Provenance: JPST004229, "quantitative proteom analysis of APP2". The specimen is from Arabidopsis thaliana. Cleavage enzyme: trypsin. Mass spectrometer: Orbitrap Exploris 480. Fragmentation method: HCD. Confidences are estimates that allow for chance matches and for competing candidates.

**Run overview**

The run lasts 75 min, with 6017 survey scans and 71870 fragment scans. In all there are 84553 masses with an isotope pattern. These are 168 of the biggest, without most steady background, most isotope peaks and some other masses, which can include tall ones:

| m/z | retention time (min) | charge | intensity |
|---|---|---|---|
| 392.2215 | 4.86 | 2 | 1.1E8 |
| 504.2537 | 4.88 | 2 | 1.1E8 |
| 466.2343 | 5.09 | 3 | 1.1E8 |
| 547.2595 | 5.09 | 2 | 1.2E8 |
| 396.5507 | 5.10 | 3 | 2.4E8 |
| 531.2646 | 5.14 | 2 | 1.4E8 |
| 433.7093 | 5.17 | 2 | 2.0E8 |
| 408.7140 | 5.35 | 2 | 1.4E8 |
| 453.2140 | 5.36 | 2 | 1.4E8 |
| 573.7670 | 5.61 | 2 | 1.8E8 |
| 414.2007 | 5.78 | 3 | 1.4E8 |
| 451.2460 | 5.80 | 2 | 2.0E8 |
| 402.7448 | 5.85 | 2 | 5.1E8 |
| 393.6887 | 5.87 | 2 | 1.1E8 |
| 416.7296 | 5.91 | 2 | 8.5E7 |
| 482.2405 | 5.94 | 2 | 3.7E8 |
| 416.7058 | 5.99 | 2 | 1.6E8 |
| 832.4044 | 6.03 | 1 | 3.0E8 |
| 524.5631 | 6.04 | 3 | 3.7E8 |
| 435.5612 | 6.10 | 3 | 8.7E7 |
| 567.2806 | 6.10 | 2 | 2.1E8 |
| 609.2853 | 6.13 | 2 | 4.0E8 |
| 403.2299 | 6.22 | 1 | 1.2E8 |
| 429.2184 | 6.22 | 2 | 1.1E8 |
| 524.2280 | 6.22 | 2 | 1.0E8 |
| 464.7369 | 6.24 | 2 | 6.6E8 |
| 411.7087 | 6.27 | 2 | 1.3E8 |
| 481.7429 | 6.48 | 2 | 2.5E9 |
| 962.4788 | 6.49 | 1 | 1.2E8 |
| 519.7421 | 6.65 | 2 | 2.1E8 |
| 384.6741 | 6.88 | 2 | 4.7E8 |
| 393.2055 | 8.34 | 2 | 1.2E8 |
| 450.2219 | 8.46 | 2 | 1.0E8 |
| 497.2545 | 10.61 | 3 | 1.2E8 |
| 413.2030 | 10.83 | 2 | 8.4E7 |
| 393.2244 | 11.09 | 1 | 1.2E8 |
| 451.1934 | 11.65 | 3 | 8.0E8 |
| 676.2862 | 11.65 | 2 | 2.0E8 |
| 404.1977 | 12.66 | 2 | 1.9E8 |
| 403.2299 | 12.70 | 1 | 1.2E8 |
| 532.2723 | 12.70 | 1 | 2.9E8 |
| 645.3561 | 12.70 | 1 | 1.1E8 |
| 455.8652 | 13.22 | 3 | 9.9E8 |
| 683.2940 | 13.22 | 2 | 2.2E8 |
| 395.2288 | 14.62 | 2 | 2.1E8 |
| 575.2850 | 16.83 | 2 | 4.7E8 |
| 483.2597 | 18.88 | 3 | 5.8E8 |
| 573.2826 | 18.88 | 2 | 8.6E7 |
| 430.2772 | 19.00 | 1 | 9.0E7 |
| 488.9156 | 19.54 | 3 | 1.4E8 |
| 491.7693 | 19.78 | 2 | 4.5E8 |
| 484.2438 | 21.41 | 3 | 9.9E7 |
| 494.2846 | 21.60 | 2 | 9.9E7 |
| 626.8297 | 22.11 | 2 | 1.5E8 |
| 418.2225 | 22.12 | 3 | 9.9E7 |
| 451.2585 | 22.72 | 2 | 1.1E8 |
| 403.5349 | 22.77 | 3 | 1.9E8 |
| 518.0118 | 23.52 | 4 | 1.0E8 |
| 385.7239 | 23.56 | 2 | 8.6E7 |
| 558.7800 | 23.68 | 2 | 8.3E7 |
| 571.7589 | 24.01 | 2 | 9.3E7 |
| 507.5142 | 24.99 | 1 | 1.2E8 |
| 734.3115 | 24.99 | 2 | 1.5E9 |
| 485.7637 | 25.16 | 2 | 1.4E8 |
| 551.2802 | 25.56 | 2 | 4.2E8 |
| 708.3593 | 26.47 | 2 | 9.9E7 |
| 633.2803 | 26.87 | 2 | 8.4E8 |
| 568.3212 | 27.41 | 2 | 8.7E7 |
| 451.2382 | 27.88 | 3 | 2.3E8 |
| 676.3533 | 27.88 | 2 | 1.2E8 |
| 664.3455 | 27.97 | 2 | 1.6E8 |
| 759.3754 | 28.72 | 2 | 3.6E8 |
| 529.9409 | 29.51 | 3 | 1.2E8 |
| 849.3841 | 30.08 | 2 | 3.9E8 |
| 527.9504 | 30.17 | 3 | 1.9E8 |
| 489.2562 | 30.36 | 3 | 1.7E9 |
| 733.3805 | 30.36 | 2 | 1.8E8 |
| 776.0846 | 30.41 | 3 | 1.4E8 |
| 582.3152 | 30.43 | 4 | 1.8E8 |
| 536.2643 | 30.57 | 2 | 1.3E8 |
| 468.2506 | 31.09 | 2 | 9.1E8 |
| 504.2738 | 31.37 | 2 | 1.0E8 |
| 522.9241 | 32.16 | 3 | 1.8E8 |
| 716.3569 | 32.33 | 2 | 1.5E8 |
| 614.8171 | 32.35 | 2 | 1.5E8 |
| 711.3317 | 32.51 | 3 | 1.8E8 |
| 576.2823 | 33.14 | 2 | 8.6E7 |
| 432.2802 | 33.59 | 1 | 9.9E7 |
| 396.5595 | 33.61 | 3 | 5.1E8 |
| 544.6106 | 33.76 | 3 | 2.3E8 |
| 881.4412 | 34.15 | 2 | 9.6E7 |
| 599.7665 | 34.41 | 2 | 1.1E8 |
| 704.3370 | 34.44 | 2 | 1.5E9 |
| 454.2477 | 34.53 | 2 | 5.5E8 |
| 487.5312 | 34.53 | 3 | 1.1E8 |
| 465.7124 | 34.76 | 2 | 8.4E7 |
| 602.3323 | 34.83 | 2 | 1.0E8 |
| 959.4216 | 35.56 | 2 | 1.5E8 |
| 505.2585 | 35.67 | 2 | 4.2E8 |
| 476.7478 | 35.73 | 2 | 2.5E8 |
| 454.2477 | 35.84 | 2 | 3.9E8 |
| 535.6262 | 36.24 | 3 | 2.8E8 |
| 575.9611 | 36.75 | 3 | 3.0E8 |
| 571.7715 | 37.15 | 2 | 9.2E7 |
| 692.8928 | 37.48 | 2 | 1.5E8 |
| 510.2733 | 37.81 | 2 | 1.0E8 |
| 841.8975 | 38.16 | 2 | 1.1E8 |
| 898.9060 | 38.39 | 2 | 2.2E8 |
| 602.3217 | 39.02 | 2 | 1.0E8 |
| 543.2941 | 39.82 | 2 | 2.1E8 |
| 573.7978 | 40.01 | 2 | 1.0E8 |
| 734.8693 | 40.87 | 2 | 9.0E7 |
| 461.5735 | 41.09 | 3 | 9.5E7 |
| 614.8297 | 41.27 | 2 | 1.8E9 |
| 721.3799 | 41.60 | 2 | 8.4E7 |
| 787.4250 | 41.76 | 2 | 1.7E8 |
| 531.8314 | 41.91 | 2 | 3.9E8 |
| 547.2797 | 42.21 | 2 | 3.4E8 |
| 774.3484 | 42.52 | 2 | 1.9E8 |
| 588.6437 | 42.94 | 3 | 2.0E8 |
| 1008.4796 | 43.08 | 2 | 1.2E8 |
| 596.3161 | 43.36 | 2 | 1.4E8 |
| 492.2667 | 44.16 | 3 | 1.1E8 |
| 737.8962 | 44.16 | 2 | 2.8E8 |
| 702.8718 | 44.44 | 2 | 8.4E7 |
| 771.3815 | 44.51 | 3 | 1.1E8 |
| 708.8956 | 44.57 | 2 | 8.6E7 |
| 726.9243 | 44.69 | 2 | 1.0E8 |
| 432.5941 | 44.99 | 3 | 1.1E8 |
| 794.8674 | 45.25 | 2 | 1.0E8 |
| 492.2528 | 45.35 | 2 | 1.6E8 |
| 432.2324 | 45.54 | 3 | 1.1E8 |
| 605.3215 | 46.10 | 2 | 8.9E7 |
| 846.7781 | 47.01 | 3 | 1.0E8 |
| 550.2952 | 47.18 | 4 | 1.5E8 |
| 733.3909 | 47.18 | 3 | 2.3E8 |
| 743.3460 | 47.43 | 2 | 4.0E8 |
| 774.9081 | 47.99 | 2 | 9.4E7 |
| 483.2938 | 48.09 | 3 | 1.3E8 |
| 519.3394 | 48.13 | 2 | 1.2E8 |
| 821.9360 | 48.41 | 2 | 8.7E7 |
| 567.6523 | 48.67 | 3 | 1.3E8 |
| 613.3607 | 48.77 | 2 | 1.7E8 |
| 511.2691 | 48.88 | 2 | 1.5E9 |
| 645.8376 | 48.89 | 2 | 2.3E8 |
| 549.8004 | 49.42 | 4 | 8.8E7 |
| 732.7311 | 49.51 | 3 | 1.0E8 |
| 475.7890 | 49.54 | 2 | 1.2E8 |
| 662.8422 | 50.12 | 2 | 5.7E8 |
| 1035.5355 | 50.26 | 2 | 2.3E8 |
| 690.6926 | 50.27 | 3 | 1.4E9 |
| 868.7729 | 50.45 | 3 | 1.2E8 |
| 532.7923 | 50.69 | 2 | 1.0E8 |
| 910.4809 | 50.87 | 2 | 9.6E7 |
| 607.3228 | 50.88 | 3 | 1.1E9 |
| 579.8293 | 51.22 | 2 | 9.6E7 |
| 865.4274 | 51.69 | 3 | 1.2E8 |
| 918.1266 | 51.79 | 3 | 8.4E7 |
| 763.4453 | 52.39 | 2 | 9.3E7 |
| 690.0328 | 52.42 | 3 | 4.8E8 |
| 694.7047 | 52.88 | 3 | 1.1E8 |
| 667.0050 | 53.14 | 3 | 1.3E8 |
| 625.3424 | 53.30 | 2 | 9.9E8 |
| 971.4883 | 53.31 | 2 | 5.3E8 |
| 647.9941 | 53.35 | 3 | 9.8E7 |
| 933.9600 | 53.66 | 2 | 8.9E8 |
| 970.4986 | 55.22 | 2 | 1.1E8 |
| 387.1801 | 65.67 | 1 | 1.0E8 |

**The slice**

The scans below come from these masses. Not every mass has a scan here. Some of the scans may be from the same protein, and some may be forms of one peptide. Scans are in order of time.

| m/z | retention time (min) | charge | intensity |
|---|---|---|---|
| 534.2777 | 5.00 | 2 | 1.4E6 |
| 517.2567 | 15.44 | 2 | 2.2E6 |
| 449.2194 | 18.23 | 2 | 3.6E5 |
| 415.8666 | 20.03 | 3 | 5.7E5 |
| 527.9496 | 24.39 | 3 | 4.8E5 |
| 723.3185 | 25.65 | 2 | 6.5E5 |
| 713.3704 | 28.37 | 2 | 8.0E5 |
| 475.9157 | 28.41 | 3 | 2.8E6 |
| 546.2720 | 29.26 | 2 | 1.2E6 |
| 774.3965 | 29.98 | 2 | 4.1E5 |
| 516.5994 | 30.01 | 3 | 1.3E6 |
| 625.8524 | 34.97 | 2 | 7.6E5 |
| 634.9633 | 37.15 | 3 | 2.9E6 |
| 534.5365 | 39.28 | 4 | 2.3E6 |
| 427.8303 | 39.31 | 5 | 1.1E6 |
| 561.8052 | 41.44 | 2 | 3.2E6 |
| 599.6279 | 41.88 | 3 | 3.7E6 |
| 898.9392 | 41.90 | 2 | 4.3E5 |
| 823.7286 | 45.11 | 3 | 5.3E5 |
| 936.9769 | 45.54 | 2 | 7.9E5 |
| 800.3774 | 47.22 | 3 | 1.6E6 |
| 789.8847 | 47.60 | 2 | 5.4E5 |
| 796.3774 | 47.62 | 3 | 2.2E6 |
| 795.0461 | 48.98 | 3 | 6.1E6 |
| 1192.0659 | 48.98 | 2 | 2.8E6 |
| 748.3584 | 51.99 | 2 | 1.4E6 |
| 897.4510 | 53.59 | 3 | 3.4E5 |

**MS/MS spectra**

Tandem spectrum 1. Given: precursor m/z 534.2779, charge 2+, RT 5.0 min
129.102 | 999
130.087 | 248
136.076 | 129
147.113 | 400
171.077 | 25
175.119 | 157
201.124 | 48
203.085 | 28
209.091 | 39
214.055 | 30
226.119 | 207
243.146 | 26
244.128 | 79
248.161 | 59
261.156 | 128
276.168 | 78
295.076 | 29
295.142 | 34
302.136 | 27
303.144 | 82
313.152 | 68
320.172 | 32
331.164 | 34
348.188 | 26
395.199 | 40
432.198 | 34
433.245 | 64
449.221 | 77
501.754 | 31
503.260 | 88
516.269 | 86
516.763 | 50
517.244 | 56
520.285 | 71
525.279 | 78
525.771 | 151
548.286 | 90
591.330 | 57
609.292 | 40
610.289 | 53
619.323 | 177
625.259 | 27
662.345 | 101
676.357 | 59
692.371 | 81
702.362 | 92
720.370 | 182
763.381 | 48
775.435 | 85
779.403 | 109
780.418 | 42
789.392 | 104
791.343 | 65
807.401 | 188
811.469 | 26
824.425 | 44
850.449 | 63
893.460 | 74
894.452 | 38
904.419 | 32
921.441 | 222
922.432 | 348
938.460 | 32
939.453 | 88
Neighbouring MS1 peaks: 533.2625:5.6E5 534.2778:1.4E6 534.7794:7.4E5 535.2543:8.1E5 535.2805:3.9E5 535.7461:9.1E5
Suggested sequence: YREVATSNK [99%]
Marked peaks: 129.102 y1-H2O, 130.087 y1-NH3, 136.076 imm. Y, 147.113 y1, 243.146 y2-H2O, 244.128 y2-NH3, 261.156 y2, 303.144 b2-NH3, 320.172 b2, 331.164 y3-NH3, 348.188 y3, 395.199 b7-H2O++, 449.221 b3, 520.285 a4, 525.279 precursor-H2O++, 525.771 precursor-NH3++, 548.286 b4, 591.330 a5, 619.323 b5, 692.371 a6, 702.362 b6-H2O, 720.370 b6, 779.403 a7, 789.392 b7-H2O, 807.401 b7, 904.419 b8-NH3, 921.441 b8

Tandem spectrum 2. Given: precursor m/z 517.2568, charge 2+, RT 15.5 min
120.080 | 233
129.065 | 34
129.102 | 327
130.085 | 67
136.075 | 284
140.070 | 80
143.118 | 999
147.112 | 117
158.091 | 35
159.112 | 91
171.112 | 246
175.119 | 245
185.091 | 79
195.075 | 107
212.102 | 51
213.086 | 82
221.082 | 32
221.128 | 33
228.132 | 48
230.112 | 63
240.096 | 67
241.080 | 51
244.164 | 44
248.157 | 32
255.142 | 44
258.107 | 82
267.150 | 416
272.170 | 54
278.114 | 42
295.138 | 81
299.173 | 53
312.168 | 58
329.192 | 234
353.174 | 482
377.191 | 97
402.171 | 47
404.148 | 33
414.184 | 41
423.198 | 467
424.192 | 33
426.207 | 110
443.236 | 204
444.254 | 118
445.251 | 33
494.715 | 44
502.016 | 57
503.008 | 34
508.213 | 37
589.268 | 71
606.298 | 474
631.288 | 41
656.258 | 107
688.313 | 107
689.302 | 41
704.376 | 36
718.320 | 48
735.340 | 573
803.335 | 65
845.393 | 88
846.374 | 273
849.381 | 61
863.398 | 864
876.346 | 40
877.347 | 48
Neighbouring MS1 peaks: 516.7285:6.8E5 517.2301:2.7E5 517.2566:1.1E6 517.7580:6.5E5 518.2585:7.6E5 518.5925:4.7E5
Suggested sequence: AVQEYNGPR [99%]
Marked peaks: 136.075 imm. Y, 143.118 a2, 158.091 y1-NH3, 171.112 b2, 175.119 y1, 228.132 internal VQ, 230.112 internal QE-CO, 240.096 internal QE-H2O, 255.142 y2-NH3, 258.107 internal QE, 272.170 y2, 278.114 internal YN, 295.138 y5-NH3++, 299.173 b3, 312.168 y3-NH3, 329.192 y3, 423.198 y7-H2O++, 426.207 y4-NH3, 443.236 y4, 589.268 y5-NH3, 606.298 y5, 718.320 y6-NH3, 735.340 y6, 845.393 y7-H2O, 846.374 y7-NH3, 863.398 y7

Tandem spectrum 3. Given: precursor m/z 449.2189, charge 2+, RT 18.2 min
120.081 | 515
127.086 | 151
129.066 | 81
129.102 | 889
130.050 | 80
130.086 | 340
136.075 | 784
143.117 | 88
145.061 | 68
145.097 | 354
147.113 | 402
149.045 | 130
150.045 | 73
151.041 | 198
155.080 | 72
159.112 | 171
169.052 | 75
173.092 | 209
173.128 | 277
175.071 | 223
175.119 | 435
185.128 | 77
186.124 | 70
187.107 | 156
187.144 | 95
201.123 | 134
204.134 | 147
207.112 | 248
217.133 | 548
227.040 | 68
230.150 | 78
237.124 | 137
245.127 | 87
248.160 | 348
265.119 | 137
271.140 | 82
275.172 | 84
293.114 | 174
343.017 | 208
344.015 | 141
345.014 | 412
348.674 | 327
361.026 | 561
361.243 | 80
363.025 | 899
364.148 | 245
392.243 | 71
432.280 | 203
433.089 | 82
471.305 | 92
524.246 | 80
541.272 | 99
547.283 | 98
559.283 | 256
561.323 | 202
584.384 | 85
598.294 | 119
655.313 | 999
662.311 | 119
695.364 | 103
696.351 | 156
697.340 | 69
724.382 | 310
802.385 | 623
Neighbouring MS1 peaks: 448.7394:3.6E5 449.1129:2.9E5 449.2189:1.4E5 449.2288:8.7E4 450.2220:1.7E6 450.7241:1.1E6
Suggested sequence: DSGYSIAGK [98%]
Marked peaks: 129.102 y1-H2O, 130.086 y1-NH3, 136.075 imm. Y, 147.113 y1, 175.071 a2, 186.124 y2-H2O, 187.107 y2-NH3, 204.134 y2, 275.172 y3, 695.364 y7

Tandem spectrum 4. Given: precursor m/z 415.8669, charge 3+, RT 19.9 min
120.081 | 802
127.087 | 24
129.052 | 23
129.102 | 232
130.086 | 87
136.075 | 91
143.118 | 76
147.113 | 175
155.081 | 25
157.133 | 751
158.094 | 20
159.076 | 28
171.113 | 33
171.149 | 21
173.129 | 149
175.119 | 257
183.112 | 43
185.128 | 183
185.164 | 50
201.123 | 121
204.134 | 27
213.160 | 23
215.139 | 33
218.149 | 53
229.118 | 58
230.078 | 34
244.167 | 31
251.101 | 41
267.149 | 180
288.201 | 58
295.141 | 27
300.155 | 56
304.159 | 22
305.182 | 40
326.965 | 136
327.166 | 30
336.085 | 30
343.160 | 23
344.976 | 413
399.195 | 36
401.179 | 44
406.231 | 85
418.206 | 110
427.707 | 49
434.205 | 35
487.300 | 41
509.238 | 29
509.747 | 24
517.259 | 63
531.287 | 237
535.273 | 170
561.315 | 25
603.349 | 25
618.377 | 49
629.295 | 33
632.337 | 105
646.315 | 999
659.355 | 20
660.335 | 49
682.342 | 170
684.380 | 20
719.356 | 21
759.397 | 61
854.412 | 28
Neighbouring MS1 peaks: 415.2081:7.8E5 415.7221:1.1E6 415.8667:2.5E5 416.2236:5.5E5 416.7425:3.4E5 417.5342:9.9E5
Suggested sequence: IDYGHENEIR [90%]
Marked peaks: 136.075 imm. Y, 158.094 y1-NH3, 175.119 y1, 201.123 a2, 229.118 b2, 288.201 y2, 399.195 y6++, 427.707 y7++, 509.238 y8++, 531.287 y4, 660.335 y5, 854.412 y7

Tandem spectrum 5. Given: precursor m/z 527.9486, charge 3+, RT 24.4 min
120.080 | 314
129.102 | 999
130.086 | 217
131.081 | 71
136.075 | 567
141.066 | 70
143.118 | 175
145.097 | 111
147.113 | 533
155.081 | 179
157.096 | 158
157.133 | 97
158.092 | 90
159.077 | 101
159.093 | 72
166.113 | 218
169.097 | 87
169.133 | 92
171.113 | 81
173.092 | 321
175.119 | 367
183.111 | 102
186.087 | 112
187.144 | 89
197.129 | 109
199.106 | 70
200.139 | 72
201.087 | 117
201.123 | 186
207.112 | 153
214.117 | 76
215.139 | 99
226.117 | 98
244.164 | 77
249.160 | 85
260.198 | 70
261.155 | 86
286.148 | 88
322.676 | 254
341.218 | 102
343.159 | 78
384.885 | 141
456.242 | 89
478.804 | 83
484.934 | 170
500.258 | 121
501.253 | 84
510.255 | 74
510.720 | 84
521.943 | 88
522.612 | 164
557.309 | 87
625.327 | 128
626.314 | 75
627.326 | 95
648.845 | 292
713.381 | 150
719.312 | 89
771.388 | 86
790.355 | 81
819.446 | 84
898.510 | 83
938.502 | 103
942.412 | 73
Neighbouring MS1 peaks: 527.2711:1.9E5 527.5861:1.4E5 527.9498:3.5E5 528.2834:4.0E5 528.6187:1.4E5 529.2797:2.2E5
Suggested sequence: ERPELLAESPERR [98%]
Marked peaks: 158.092 y1-NH3, 166.113 y2++, 175.119 y1, 286.148 b2, 322.676 y5++, 484.934 y12+++, 521.943 precursor-H2O+++, 557.309 y4, 625.327 b5, 626.314 b11++, 627.326 y5-NH3, 648.845 y11++, 938.502 b8

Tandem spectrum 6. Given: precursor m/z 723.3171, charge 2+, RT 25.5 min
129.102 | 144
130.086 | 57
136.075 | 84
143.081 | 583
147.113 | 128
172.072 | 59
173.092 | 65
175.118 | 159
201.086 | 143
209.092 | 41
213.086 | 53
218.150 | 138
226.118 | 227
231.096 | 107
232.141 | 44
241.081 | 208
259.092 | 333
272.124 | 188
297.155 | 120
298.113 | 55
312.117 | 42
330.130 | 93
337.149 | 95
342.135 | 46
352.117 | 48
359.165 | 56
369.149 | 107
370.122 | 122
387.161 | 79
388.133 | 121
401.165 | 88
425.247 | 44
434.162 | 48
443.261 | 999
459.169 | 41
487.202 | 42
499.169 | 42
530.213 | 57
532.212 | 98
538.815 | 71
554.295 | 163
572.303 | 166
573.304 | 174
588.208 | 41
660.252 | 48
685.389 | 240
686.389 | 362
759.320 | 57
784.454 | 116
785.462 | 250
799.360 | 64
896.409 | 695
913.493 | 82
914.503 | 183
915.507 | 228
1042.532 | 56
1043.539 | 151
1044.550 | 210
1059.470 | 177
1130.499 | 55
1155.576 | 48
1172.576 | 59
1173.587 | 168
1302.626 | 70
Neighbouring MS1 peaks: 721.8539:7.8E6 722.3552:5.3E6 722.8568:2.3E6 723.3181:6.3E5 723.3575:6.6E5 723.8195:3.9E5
Suggested sequence: SGGGGAYPSSSTFDR [90%]
Marked peaks: 136.075 imm. Y, 175.118 y1, 298.113 b5-H2O, 359.165 a6, 369.149 b6-H2O, 387.161 b6, 532.212 b7-H2O, 799.360 y7, 896.409 y8, 1059.470 y9, 1130.499 y10

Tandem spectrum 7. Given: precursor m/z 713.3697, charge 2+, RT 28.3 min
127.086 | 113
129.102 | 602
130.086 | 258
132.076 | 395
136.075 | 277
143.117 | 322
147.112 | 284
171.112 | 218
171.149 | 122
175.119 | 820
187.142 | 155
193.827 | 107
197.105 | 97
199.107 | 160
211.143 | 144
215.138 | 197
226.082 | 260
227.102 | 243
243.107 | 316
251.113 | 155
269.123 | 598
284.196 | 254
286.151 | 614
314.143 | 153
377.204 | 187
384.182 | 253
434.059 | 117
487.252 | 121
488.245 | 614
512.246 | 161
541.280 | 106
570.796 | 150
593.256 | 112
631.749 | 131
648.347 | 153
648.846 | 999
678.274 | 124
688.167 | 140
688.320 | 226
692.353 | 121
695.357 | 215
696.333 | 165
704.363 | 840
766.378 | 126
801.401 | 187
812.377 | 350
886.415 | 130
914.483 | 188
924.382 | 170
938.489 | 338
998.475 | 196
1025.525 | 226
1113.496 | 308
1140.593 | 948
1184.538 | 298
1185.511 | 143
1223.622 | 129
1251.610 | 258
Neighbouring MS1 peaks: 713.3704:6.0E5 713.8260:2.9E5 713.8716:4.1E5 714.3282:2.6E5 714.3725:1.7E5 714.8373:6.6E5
Compared with scan 5, this peptide measures about 156.10 Da lighter. The peaks in common include that scan's b2, b8 and y1. Moved by the same mass, divided by the ion's charge: scan 5's y11++ to 570.796 (y10++ here).
Suggested sequence: ERPELLAESPER [99%]
Marked peaks: 175.119 y1, 199.107 internal PE-CO, 227.102 internal PE, 269.123 b2-NH3, 286.151 b2, 384.182 y3-NH3, 488.245 y4, 512.246 b4, 570.796 y10++, 648.846 y11++, 688.320 y6, 704.363 precursor-H2O++, 801.401 y7, 914.483 y8, 938.489 b8, 1025.525 b9, 1140.593 y10, 1223.622 a11, 1251.610 b11

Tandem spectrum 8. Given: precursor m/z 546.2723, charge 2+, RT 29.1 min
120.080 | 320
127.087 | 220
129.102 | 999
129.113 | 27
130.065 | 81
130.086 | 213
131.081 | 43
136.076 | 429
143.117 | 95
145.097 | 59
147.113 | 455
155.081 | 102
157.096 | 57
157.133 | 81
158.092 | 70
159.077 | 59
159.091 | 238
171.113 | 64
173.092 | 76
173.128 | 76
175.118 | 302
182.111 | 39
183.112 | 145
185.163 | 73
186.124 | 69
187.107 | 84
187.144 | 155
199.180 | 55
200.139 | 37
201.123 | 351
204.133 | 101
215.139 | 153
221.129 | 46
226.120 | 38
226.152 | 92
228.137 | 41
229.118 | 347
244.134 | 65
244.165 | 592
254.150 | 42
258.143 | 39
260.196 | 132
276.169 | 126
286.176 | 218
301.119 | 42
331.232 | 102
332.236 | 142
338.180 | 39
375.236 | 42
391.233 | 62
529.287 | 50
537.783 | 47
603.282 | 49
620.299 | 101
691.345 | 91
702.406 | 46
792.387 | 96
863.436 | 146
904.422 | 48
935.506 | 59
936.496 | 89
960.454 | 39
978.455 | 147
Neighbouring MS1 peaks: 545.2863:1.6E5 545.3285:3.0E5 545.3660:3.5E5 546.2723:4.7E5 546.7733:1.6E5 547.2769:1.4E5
Suggested sequence: LDATANDFPK [99%]
Marked peaks: 120.080 imm. F, 129.102 y1-H2O, 130.086 y1-NH3, 147.113 y1, 201.123 a2, 229.118 b2, 244.165 y2, 391.233 y3, 603.282 y5-NH3, 620.299 y5, 691.345 y6, 792.387 y7, 978.455 y9

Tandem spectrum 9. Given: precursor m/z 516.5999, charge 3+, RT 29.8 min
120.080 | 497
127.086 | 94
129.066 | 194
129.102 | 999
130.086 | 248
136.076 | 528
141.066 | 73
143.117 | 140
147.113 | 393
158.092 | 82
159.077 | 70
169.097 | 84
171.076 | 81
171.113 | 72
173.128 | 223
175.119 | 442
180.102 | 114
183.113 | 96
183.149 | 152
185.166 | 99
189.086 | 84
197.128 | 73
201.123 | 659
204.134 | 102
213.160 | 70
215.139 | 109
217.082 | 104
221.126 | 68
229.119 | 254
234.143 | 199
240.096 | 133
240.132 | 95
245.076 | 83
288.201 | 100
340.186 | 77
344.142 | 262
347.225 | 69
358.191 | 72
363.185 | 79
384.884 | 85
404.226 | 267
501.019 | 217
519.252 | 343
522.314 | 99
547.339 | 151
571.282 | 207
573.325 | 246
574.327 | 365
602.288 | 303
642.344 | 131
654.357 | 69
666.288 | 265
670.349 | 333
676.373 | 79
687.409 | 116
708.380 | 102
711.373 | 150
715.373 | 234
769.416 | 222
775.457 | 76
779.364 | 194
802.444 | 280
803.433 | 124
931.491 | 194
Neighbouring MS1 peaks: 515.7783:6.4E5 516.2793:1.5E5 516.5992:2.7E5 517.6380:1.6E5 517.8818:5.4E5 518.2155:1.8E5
Suggested sequence: KNNVDVVIM(ox)DTAGR [99%]
Marked peaks: 158.092 y1-NH3, 175.119 y1, 404.226 y4, 519.252 y5, 571.282 b5, 602.288 y6-CH4SO, 666.288 y6, 670.349 b6, 715.373 y7-CH4SO, 769.416 b7, 779.364 y7

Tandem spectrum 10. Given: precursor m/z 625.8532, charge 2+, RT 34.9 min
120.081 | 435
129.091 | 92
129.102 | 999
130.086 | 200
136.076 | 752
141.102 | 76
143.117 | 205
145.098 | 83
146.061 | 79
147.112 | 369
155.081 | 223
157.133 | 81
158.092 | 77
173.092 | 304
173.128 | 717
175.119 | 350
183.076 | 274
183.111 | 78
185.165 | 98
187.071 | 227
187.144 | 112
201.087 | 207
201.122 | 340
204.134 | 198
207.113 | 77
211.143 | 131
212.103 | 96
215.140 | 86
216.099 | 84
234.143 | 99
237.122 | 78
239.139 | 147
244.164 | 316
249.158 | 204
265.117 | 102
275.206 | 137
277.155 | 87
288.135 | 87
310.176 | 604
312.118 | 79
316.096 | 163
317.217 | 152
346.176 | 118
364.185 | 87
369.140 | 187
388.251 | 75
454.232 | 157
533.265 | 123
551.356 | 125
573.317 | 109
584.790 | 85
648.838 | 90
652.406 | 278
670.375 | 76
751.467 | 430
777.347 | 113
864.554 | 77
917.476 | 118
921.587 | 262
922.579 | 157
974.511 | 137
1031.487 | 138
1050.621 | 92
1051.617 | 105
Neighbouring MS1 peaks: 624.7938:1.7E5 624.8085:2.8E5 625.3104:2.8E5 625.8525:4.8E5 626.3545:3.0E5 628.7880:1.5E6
Suggested sequence: EAEGIVTYLKK [99%]
Marked peaks: 129.102 y1-H2O, 130.086 y1-NH3, 136.076 imm. Y, 147.112 y1, 173.092 a2, 183.076 b2-H2O, 201.087 b2, 275.206 y2, 312.118 b3-H2O, 346.176 internal VTY-H2O, 364.185 internal VTY, 369.140 b4-H2O, 551.356 y4, 652.406 y5, 751.467 y6, 864.554 y7, 921.587 y8, 1050.621 y9, 1051.617 y9 iso1

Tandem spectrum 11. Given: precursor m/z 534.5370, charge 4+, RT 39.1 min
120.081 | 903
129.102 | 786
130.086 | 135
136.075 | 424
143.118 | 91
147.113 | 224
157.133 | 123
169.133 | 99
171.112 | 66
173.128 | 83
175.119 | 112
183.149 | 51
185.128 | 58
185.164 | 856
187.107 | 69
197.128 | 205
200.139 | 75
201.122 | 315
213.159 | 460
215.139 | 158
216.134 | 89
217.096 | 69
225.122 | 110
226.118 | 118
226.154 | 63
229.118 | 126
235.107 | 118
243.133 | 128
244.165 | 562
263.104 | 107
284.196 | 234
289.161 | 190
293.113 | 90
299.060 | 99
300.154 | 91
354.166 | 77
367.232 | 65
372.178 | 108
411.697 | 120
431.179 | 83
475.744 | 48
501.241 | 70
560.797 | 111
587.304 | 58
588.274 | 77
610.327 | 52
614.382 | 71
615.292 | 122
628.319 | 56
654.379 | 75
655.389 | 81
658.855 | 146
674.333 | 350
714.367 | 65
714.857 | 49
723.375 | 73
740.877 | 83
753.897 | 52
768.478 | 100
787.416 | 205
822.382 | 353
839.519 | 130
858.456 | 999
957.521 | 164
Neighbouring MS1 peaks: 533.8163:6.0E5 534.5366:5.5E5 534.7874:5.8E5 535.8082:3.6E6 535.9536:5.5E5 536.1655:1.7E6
Suggested sequence: FDVSKLEPVVAKPHSPDNR [99%]
Marked peaks: 120.081 imm. F, 175.119 y1, 235.107 a2, 263.104 b2, 289.161 y2, 354.166 y6-H2O++, 367.232 internal PVVA, 411.697 y7++, 475.744 y8++, 501.241 y4, 560.797 y10++, 588.274 y5, 610.327 y11++, 658.855 y12++, 714.367 y13-H2O++, 714.857 y13-NH3++, 723.375 y13++, 822.382 y7

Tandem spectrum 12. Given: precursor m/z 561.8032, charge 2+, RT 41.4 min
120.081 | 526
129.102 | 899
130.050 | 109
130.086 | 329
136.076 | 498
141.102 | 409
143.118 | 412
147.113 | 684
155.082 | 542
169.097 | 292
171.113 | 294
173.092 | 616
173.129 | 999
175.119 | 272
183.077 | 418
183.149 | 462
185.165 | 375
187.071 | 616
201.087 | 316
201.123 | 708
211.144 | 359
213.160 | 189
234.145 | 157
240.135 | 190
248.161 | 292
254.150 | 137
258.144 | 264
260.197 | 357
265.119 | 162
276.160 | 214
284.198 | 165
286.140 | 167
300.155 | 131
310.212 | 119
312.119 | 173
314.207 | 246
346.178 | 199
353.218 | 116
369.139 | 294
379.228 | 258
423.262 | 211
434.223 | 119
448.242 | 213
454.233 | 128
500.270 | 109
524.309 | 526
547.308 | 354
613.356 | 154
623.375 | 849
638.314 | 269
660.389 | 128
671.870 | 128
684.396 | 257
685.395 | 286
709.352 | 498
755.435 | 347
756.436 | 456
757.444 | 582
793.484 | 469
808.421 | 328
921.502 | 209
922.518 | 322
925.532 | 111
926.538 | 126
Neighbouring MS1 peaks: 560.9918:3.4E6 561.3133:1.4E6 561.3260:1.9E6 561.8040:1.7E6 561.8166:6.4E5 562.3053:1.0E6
Against scan 10, this peptide measures about 128.10 Da lighter. Recurring here: that scan's b2 and y1. Moved by the same mass: that scan's y4 to 423.262 (y3 here), y5 to 524.309 (y4 here), y6 to 623.375 (y5 here), y8 to 793.484 (y7 here), y9 to 922.518 (y8 here).
Suggested sequence: EAEGIVTYLK [99%]
Marked peaks: 129.102 y1-H2O, 130.086 y1-NH3, 136.076 imm. Y, 147.113 y1, 173.092 a2, 183.077 b2-H2O, 201.087 b2, 260.197 y2, 300.155 internal EGI, 312.119 b3-H2O, 314.207 internal IVT, 369.139 b4-H2O, 423.262 y3, 524.309 y4, 623.375 y5, 793.484 y7, 922.518 y8
Apparently also in the isolation window: KEEILAAPAPIVAETK/3 at m/z 560.66, with 248.161 y2, 258.144 b2, 448.242 y4, 500.270 b4, 547.308 y5, 613.356 b5, 660.389 y6, 684.396 b6, 755.435 b7, 757.444 y7, 925.532 y9

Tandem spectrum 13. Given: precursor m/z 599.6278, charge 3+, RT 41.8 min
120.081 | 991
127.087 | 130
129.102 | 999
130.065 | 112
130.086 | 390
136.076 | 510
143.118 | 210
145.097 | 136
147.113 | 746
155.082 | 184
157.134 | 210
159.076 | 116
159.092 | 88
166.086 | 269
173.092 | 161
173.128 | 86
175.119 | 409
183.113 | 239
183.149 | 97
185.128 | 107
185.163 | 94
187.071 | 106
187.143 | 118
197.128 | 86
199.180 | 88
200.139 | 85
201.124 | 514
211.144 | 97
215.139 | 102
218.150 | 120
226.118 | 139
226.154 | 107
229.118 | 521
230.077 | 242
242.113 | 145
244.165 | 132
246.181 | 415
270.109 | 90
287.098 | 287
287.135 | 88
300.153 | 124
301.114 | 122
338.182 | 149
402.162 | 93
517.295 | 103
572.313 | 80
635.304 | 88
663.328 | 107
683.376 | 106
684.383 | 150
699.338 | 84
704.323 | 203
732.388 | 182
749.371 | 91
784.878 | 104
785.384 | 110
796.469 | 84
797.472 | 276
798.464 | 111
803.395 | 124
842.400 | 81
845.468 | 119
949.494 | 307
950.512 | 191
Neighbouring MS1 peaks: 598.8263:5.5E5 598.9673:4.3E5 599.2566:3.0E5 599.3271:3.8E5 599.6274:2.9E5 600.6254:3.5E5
Against scan 8, this peptide measures about 705.33 Da heavier. Recurring here: scan 8's b2 and y1. Shifted by that mass: that scan's y2 to 949.494 (y8 here).
Suggested sequence: LDATANDFPKDTFDVK [90%]
Marked peaks: 120.081 imm. F, 129.102 y1-H2O, 130.086 y1-NH3, 147.113 y1, 201.124 a2, 229.118 b2, 246.181 y2, 287.135 internal TAN, 300.153 b3, 301.114 internal AND, 402.162 internal TAND, 663.328 y11++, 704.323 internal PKDTFD, 749.371 y13++, 784.878 y14++, 785.384 y14++ iso1, 842.400 y15++, 949.494 y8

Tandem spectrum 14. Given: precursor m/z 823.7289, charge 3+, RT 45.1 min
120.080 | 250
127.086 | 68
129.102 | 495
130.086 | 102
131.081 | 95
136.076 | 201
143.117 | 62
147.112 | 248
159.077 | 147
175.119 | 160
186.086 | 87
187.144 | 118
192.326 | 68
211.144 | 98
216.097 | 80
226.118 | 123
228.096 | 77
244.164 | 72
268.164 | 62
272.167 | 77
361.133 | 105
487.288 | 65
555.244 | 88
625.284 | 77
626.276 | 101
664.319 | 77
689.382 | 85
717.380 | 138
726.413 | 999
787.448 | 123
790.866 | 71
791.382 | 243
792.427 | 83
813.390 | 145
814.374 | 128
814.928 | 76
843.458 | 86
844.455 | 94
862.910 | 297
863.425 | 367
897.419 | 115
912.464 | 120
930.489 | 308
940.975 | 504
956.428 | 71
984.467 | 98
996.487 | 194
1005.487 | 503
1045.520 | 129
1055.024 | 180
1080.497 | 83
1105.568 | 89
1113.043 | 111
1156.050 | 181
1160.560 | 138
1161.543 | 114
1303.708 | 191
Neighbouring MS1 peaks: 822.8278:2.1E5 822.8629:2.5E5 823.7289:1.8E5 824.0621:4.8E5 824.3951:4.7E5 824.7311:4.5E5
Suggested sequence: GTSDVEGVVTLTQDDSGPTTVNVR, carrying a sodium ion in place of a proton (+21.982 Da) at an undetermined site [90%]
Marked peaks: 131.081 a2, 159.077 b2, 175.119 y1, 228.096 b3-H2O, 361.133 b4, 689.382 y6, 813.390 y15++, 843.458 y8, 862.910 y16++, 912.464 y17++, 930.489 y9, 940.975 y18++, 996.487 y19-H2O++, 1005.487 y19++, 1045.520 y10, 1055.024 y20++, 1156.050 y22++

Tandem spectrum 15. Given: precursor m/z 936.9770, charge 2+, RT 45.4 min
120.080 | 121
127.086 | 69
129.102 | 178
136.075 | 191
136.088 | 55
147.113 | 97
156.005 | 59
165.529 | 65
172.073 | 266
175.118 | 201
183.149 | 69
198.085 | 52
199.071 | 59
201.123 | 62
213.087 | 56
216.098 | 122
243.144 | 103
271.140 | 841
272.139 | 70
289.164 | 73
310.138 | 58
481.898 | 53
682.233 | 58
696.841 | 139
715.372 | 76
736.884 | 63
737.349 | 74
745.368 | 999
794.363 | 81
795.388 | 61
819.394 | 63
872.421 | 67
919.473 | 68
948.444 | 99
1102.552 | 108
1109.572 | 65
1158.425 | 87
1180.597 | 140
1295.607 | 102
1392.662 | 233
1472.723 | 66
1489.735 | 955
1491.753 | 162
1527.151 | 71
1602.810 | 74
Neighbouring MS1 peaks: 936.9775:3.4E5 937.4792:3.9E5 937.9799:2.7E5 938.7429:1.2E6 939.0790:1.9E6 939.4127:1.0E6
Suggested sequence: NGVIPPDATTLNYVENR [99%]
Marked peaks: 136.075 imm. Y, 172.073 b2, 175.118 y1, 213.087 internal PD, 243.144 a3, 271.140 b3, 272.139 y2-NH3, 289.164 y2, 310.138 internal PPD, 696.841 y12++, 745.368 y13++, 794.363 y6, 1109.572 y9, 1180.597 y10, 1295.607 y11, 1392.662 y12, 1472.723 y13-NH3, 1489.735 y13, 1602.810 y14

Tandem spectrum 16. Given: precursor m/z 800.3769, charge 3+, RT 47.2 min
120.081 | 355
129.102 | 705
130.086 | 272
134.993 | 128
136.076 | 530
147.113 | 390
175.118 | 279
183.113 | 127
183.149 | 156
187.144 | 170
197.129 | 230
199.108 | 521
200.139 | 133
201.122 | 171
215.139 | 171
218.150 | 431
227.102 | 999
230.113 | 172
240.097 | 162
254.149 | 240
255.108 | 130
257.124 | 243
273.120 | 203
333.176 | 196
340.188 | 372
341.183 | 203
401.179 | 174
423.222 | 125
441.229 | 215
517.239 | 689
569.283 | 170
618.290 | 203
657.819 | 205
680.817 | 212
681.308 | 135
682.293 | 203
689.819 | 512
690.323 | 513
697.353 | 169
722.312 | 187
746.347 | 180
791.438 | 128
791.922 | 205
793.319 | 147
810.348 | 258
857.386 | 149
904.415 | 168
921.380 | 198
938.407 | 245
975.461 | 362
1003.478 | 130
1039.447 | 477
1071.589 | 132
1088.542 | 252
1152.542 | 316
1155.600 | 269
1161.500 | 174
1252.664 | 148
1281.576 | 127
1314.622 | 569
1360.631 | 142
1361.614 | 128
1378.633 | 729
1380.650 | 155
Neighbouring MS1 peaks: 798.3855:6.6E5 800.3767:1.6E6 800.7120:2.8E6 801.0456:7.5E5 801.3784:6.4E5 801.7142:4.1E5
Suggested sequence: GSQQYSALSVPELTQQM(ox)W(ox)DAK [90%]
Marked peaks: 129.102 y1-H2O, 130.086 y1-NH3, 136.076 imm. Y, 147.113 y1, 187.144 internal LT-CO, 197.129 internal VP, 199.108 internal PE-CO, 200.139 y2-H2O, 201.122 y2-NH3, 215.139 internal LT, 218.150 y2, 227.102 internal PE, 230.113 internal TQ, 255.108 b3-H2O, 257.124 internal QQ, 273.120 b3, 333.176 y3, 340.188 internal PEL, 401.179 b4, 517.239 y4-H2O, 618.290 y5-CH4SO, 657.819 y11-CH4SO++, 680.817 y11-H2O++, 681.308 y11-NH3++, 682.293 y5, 689.819 y11++, 690.323 y11++ iso1, 697.353 internal PELTQQ, 722.312 b7, 746.347 y6-CH4SO, 793.319 y6-NH3, 810.348 y6, 904.415 b9-H2O, 921.380 y7-NH3, 938.407 y7, 975.461 y8-CH4SO, 1003.478 b10-H2O, 1039.447 y8, 1088.542 y9-CH4SO, 1152.542 y9, 1281.576 y10, 1360.631 y11-H2O, 1361.614 y11-NH3, 1378.633 y11

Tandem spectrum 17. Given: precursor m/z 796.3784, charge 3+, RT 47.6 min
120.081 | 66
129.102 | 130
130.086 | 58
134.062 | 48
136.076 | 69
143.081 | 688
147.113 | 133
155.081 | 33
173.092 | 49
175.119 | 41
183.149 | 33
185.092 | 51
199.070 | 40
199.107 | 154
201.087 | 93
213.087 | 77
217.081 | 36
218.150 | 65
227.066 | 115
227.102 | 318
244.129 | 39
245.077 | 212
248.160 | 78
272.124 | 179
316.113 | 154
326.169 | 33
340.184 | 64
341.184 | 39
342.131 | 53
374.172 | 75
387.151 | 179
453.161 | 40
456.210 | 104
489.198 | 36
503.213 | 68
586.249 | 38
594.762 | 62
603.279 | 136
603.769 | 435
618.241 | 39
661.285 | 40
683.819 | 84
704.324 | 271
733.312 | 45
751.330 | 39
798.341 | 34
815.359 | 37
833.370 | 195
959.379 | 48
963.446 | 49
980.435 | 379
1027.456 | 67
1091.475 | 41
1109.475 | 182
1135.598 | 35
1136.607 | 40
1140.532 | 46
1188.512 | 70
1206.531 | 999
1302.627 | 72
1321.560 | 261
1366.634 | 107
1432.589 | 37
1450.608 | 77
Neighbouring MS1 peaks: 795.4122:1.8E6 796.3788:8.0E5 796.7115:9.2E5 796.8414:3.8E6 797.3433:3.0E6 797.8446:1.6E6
Suggested sequence: GSQQYSALSVPELTQQM(ox)W(kyn)DAK [35%] / other [65%]
Marked peaks: 129.102 y1-H2O, 130.086 y1-NH3, 136.076 imm. Y, 147.113 y1, 218.150 y2, 683.819 y11++, 798.341 y6, 963.446 y8-CH4SO, 1027.456 y8, 1140.532 y9, 1302.627 y11-CH4SO, 1366.634 y11

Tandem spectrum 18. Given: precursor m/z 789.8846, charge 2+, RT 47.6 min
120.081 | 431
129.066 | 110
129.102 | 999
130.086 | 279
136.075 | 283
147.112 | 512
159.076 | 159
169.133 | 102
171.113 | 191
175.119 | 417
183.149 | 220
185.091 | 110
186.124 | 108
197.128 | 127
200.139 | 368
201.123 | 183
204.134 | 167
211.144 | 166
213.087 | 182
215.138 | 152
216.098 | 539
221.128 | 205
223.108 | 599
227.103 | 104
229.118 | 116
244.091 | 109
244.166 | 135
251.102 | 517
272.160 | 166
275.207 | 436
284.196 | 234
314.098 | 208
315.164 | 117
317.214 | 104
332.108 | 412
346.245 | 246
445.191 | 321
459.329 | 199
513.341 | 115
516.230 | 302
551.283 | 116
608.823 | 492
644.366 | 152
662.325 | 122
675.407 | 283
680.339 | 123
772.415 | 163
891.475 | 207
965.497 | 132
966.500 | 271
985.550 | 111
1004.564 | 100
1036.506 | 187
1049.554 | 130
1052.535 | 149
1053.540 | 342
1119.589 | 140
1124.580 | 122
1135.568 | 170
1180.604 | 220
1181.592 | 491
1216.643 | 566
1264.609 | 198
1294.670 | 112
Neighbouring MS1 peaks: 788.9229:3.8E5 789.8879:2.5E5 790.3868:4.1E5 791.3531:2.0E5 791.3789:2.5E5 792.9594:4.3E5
Suggested sequence: TNVEVDQIESW(diox)VK [40%] / other [60%]
Marked peaks: 129.102 y1-H2O, 130.086 y1-NH3, 147.112 y1, 216.098 b2, 315.164 b3, 551.283 y4, 1036.506 y8, 1135.568 y9, 1264.609 y10

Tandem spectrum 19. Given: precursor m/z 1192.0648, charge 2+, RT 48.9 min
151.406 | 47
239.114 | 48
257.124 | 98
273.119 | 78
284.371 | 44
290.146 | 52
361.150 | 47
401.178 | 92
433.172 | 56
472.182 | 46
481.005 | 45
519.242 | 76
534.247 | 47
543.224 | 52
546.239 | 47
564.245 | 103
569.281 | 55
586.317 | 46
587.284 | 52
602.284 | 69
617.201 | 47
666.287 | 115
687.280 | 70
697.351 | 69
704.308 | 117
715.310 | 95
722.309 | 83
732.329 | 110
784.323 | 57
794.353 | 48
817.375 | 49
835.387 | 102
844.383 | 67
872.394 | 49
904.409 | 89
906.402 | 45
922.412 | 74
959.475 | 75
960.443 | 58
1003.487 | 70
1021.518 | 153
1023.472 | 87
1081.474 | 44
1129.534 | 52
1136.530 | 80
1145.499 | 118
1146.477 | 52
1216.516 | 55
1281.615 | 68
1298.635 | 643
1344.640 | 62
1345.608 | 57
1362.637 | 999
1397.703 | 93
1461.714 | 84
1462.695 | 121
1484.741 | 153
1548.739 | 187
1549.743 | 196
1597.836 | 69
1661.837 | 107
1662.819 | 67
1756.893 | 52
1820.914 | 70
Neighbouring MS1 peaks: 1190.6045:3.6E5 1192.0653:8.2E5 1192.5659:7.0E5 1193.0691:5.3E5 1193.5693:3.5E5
Against scan 16, the neutral mass is about 15.99 Da lighter. Shared peaks include scan 16's b3, b4 and b7. Shifted by that mass: that scan's y5 to 666.287, y6 to 794.353, y8 to 1023.472, y9 to 1136.530, y11 to 1362.637.
Suggested sequence: GSQQYSALSVPELTQQM(ox)WDAK [99%]
Marked peaks: 257.124 internal QQ, 273.119 b3, 401.178 b4, 546.239 b5-H2O, 564.245 b5, 666.287 y5, 697.351 internal PELTQQ, 704.308 b7-H2O, 722.309 b7, 794.353 y6, 817.375 b8-H2O, 835.387 b8, 904.409 b9-H2O, 922.412 b9, 1003.487 b10-H2O, 1023.472 y8, 1136.530 y9, 1298.635 y11-CH4SO, 1344.640 y11-H2O, 1345.608 y11-NH3, 1362.637 y11, 1397.703 y12-CH4SO, 1461.714 b14, 1484.741 y13-CH4SO, 1548.739 y13, 1549.743 y13 iso1, 1661.837 y14

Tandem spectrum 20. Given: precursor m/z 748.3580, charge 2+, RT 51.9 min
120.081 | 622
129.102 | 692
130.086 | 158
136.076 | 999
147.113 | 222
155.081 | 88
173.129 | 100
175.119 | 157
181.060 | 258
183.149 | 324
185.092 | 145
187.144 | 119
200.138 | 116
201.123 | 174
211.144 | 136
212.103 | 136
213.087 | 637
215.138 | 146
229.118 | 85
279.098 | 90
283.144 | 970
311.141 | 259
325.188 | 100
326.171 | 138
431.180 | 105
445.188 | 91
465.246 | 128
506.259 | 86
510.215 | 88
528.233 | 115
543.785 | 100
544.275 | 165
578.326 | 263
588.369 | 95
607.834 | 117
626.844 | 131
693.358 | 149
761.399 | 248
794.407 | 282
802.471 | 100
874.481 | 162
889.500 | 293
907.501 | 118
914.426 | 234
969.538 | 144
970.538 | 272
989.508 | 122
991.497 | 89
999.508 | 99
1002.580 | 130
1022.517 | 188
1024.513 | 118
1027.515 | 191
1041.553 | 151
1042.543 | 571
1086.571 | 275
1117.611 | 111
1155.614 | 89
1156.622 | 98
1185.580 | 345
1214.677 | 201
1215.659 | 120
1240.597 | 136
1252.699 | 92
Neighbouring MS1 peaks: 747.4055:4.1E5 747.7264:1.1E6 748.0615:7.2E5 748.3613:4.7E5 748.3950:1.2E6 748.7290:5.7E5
Suggested sequence: YFYDITDLGNFK [99%]
Marked peaks: 120.081 imm. F, 129.102 y1-H2O, 130.086 y1-NH3, 136.076 imm. Y, 147.113 y1, 283.144 a2, 311.141 b2, 465.246 y4, 578.326 y5, 693.358 y6, 794.407 y7, 1022.517 y9, 1185.580 y10

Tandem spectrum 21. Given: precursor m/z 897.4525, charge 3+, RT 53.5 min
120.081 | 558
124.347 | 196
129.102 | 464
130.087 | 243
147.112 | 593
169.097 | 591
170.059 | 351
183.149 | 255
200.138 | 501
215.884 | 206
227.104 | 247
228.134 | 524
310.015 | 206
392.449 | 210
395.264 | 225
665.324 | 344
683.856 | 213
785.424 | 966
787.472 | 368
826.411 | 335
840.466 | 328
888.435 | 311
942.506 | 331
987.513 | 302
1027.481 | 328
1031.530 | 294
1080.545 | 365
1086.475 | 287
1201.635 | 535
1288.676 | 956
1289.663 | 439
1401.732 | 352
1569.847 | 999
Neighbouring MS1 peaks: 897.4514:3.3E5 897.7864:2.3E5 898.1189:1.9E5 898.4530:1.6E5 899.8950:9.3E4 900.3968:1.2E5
Suggested sequence: NLM(ox)GVM(ox)EGGSIPALSGLEDALKAEQK [90%]
Marked peaks: 129.102 y1-H2O, 130.087 y1-NH3, 147.112 y1, 169.097 internal PA, 200.138 a2, 228.134 b2, 395.264 internal IPAL, 785.424 y15++, 787.472 y7, 942.506 y19++, 1031.530 y9, 1080.545 y21++, 1201.635 y11, 1288.676 y12, 1401.732 y13, 1569.847 y15

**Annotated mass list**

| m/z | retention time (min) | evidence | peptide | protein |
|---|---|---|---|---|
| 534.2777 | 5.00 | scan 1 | YREVATSNK | PDIL1-1 (or a close relative) |
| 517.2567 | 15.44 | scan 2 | AVQEYNGPR | PDIL1-1 |
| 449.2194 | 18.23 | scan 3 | DSGYSIAGK | RZ1C |
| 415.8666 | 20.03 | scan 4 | IDYGHENEIR | Vacuolar protein sorting-associated protein 62 (A0A654F1S3) |
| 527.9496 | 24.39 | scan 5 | ERPELLAESPERR | FFC |
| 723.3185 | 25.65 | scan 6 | SGGGGAYPSSSTFDR | RZ1C |
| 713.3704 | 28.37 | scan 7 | ERPELLAESPER | FFC |
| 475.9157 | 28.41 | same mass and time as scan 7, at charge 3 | ERPELLAESPER | FFC |
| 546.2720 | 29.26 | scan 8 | LDATANDFPK | PDIL1-1 |
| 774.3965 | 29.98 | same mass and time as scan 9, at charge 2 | KNNVDVVIM(ox)DTAGR | FFC |
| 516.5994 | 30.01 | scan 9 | KNNVDVVIM(ox)DTAGR | FFC |
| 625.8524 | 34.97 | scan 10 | EAEGIVTYLKK | PDIL1-1 (or a close relative) |
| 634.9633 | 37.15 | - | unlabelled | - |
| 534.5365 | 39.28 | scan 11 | FDVSKLEPVVAKPHSPDNR | IIL1 |
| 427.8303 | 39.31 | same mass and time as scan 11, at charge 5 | FDVSKLEPVVAKPHSPDNR | IIL1 |
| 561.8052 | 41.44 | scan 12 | EAEGIVTYLK | PDIL1-1 (or a close relative) |
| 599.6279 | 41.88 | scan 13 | LDATANDFPKDTFDVK | PDIL1-1 |
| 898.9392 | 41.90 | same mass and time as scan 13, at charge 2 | LDATANDFPKDTFDVK | PDIL1-1 |
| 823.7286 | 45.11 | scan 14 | GTSDVEGVVTLTQDDSGPTTVNVR with a sodium ion in place of a proton (+21.982 Da) (unlocalised) | CSD2 |
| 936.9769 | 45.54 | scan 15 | NGVIPPDATTLNYVENR | IIL1 |
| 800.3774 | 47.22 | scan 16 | GSQQYSALSVPELTQQM(ox)W(ox)DAK | TUBB4 (or a close relative) |
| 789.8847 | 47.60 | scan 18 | TNVEVDQIESW(diox)VK (only a guess) | PDIL1-1, if the peptide is right |
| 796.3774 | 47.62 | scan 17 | GSQQYSALSVPELTQQM(ox)W(kyn)DAK (only a guess) | TUBB4 (or a close relative), if the peptide is right |
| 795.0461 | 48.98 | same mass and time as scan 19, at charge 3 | GSQQYSALSVPELTQQM(ox)WDAK | TUBB4 (or a close relative) |
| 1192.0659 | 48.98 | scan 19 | GSQQYSALSVPELTQQM(ox)WDAK | TUBB4 (or a close relative) |
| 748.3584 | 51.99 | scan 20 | YFYDITDLGNFK | IIL1 |
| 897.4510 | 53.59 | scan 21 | NLM(ox)GVM(ox)EGGSIPALSGLEDALKAEQK | FFC |

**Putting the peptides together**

- Scans 1, 2, 8, 10, 12 and 13: 6 peptides of Protein disulfide isomerase-like 1-1 (PDIL1-1, Q9XI01). These scans cover residues 119-138, 288-296 and 432-447 of its 501 residues. 3 of the peptides could also come from a close relative. Scan 18 may belong here too.
- Scans 3 and 6: 2 peptides of Glycine-rich RNA-binding protein RZ1C (RZ1C, Q8RWN5). These scans cover residues 102-110 and 295-309 of its 310 residues.
- Scans 5, 7, 9 and 21: 4 peptides of Signal recognition particle subunit SRP54, chloroplastic (FFC, P37107). These scans cover residues 256-269, 462-474 and 504-529 of its 564 residues.
- Scans 11, 15 and 20: 3 peptides of 3-isopropylmalate dehydratase large subunit, chloroplastic (IIL1, Q94AR8). These scans cover residues 159-170, 301-317 and 339-357 of its 509 residues.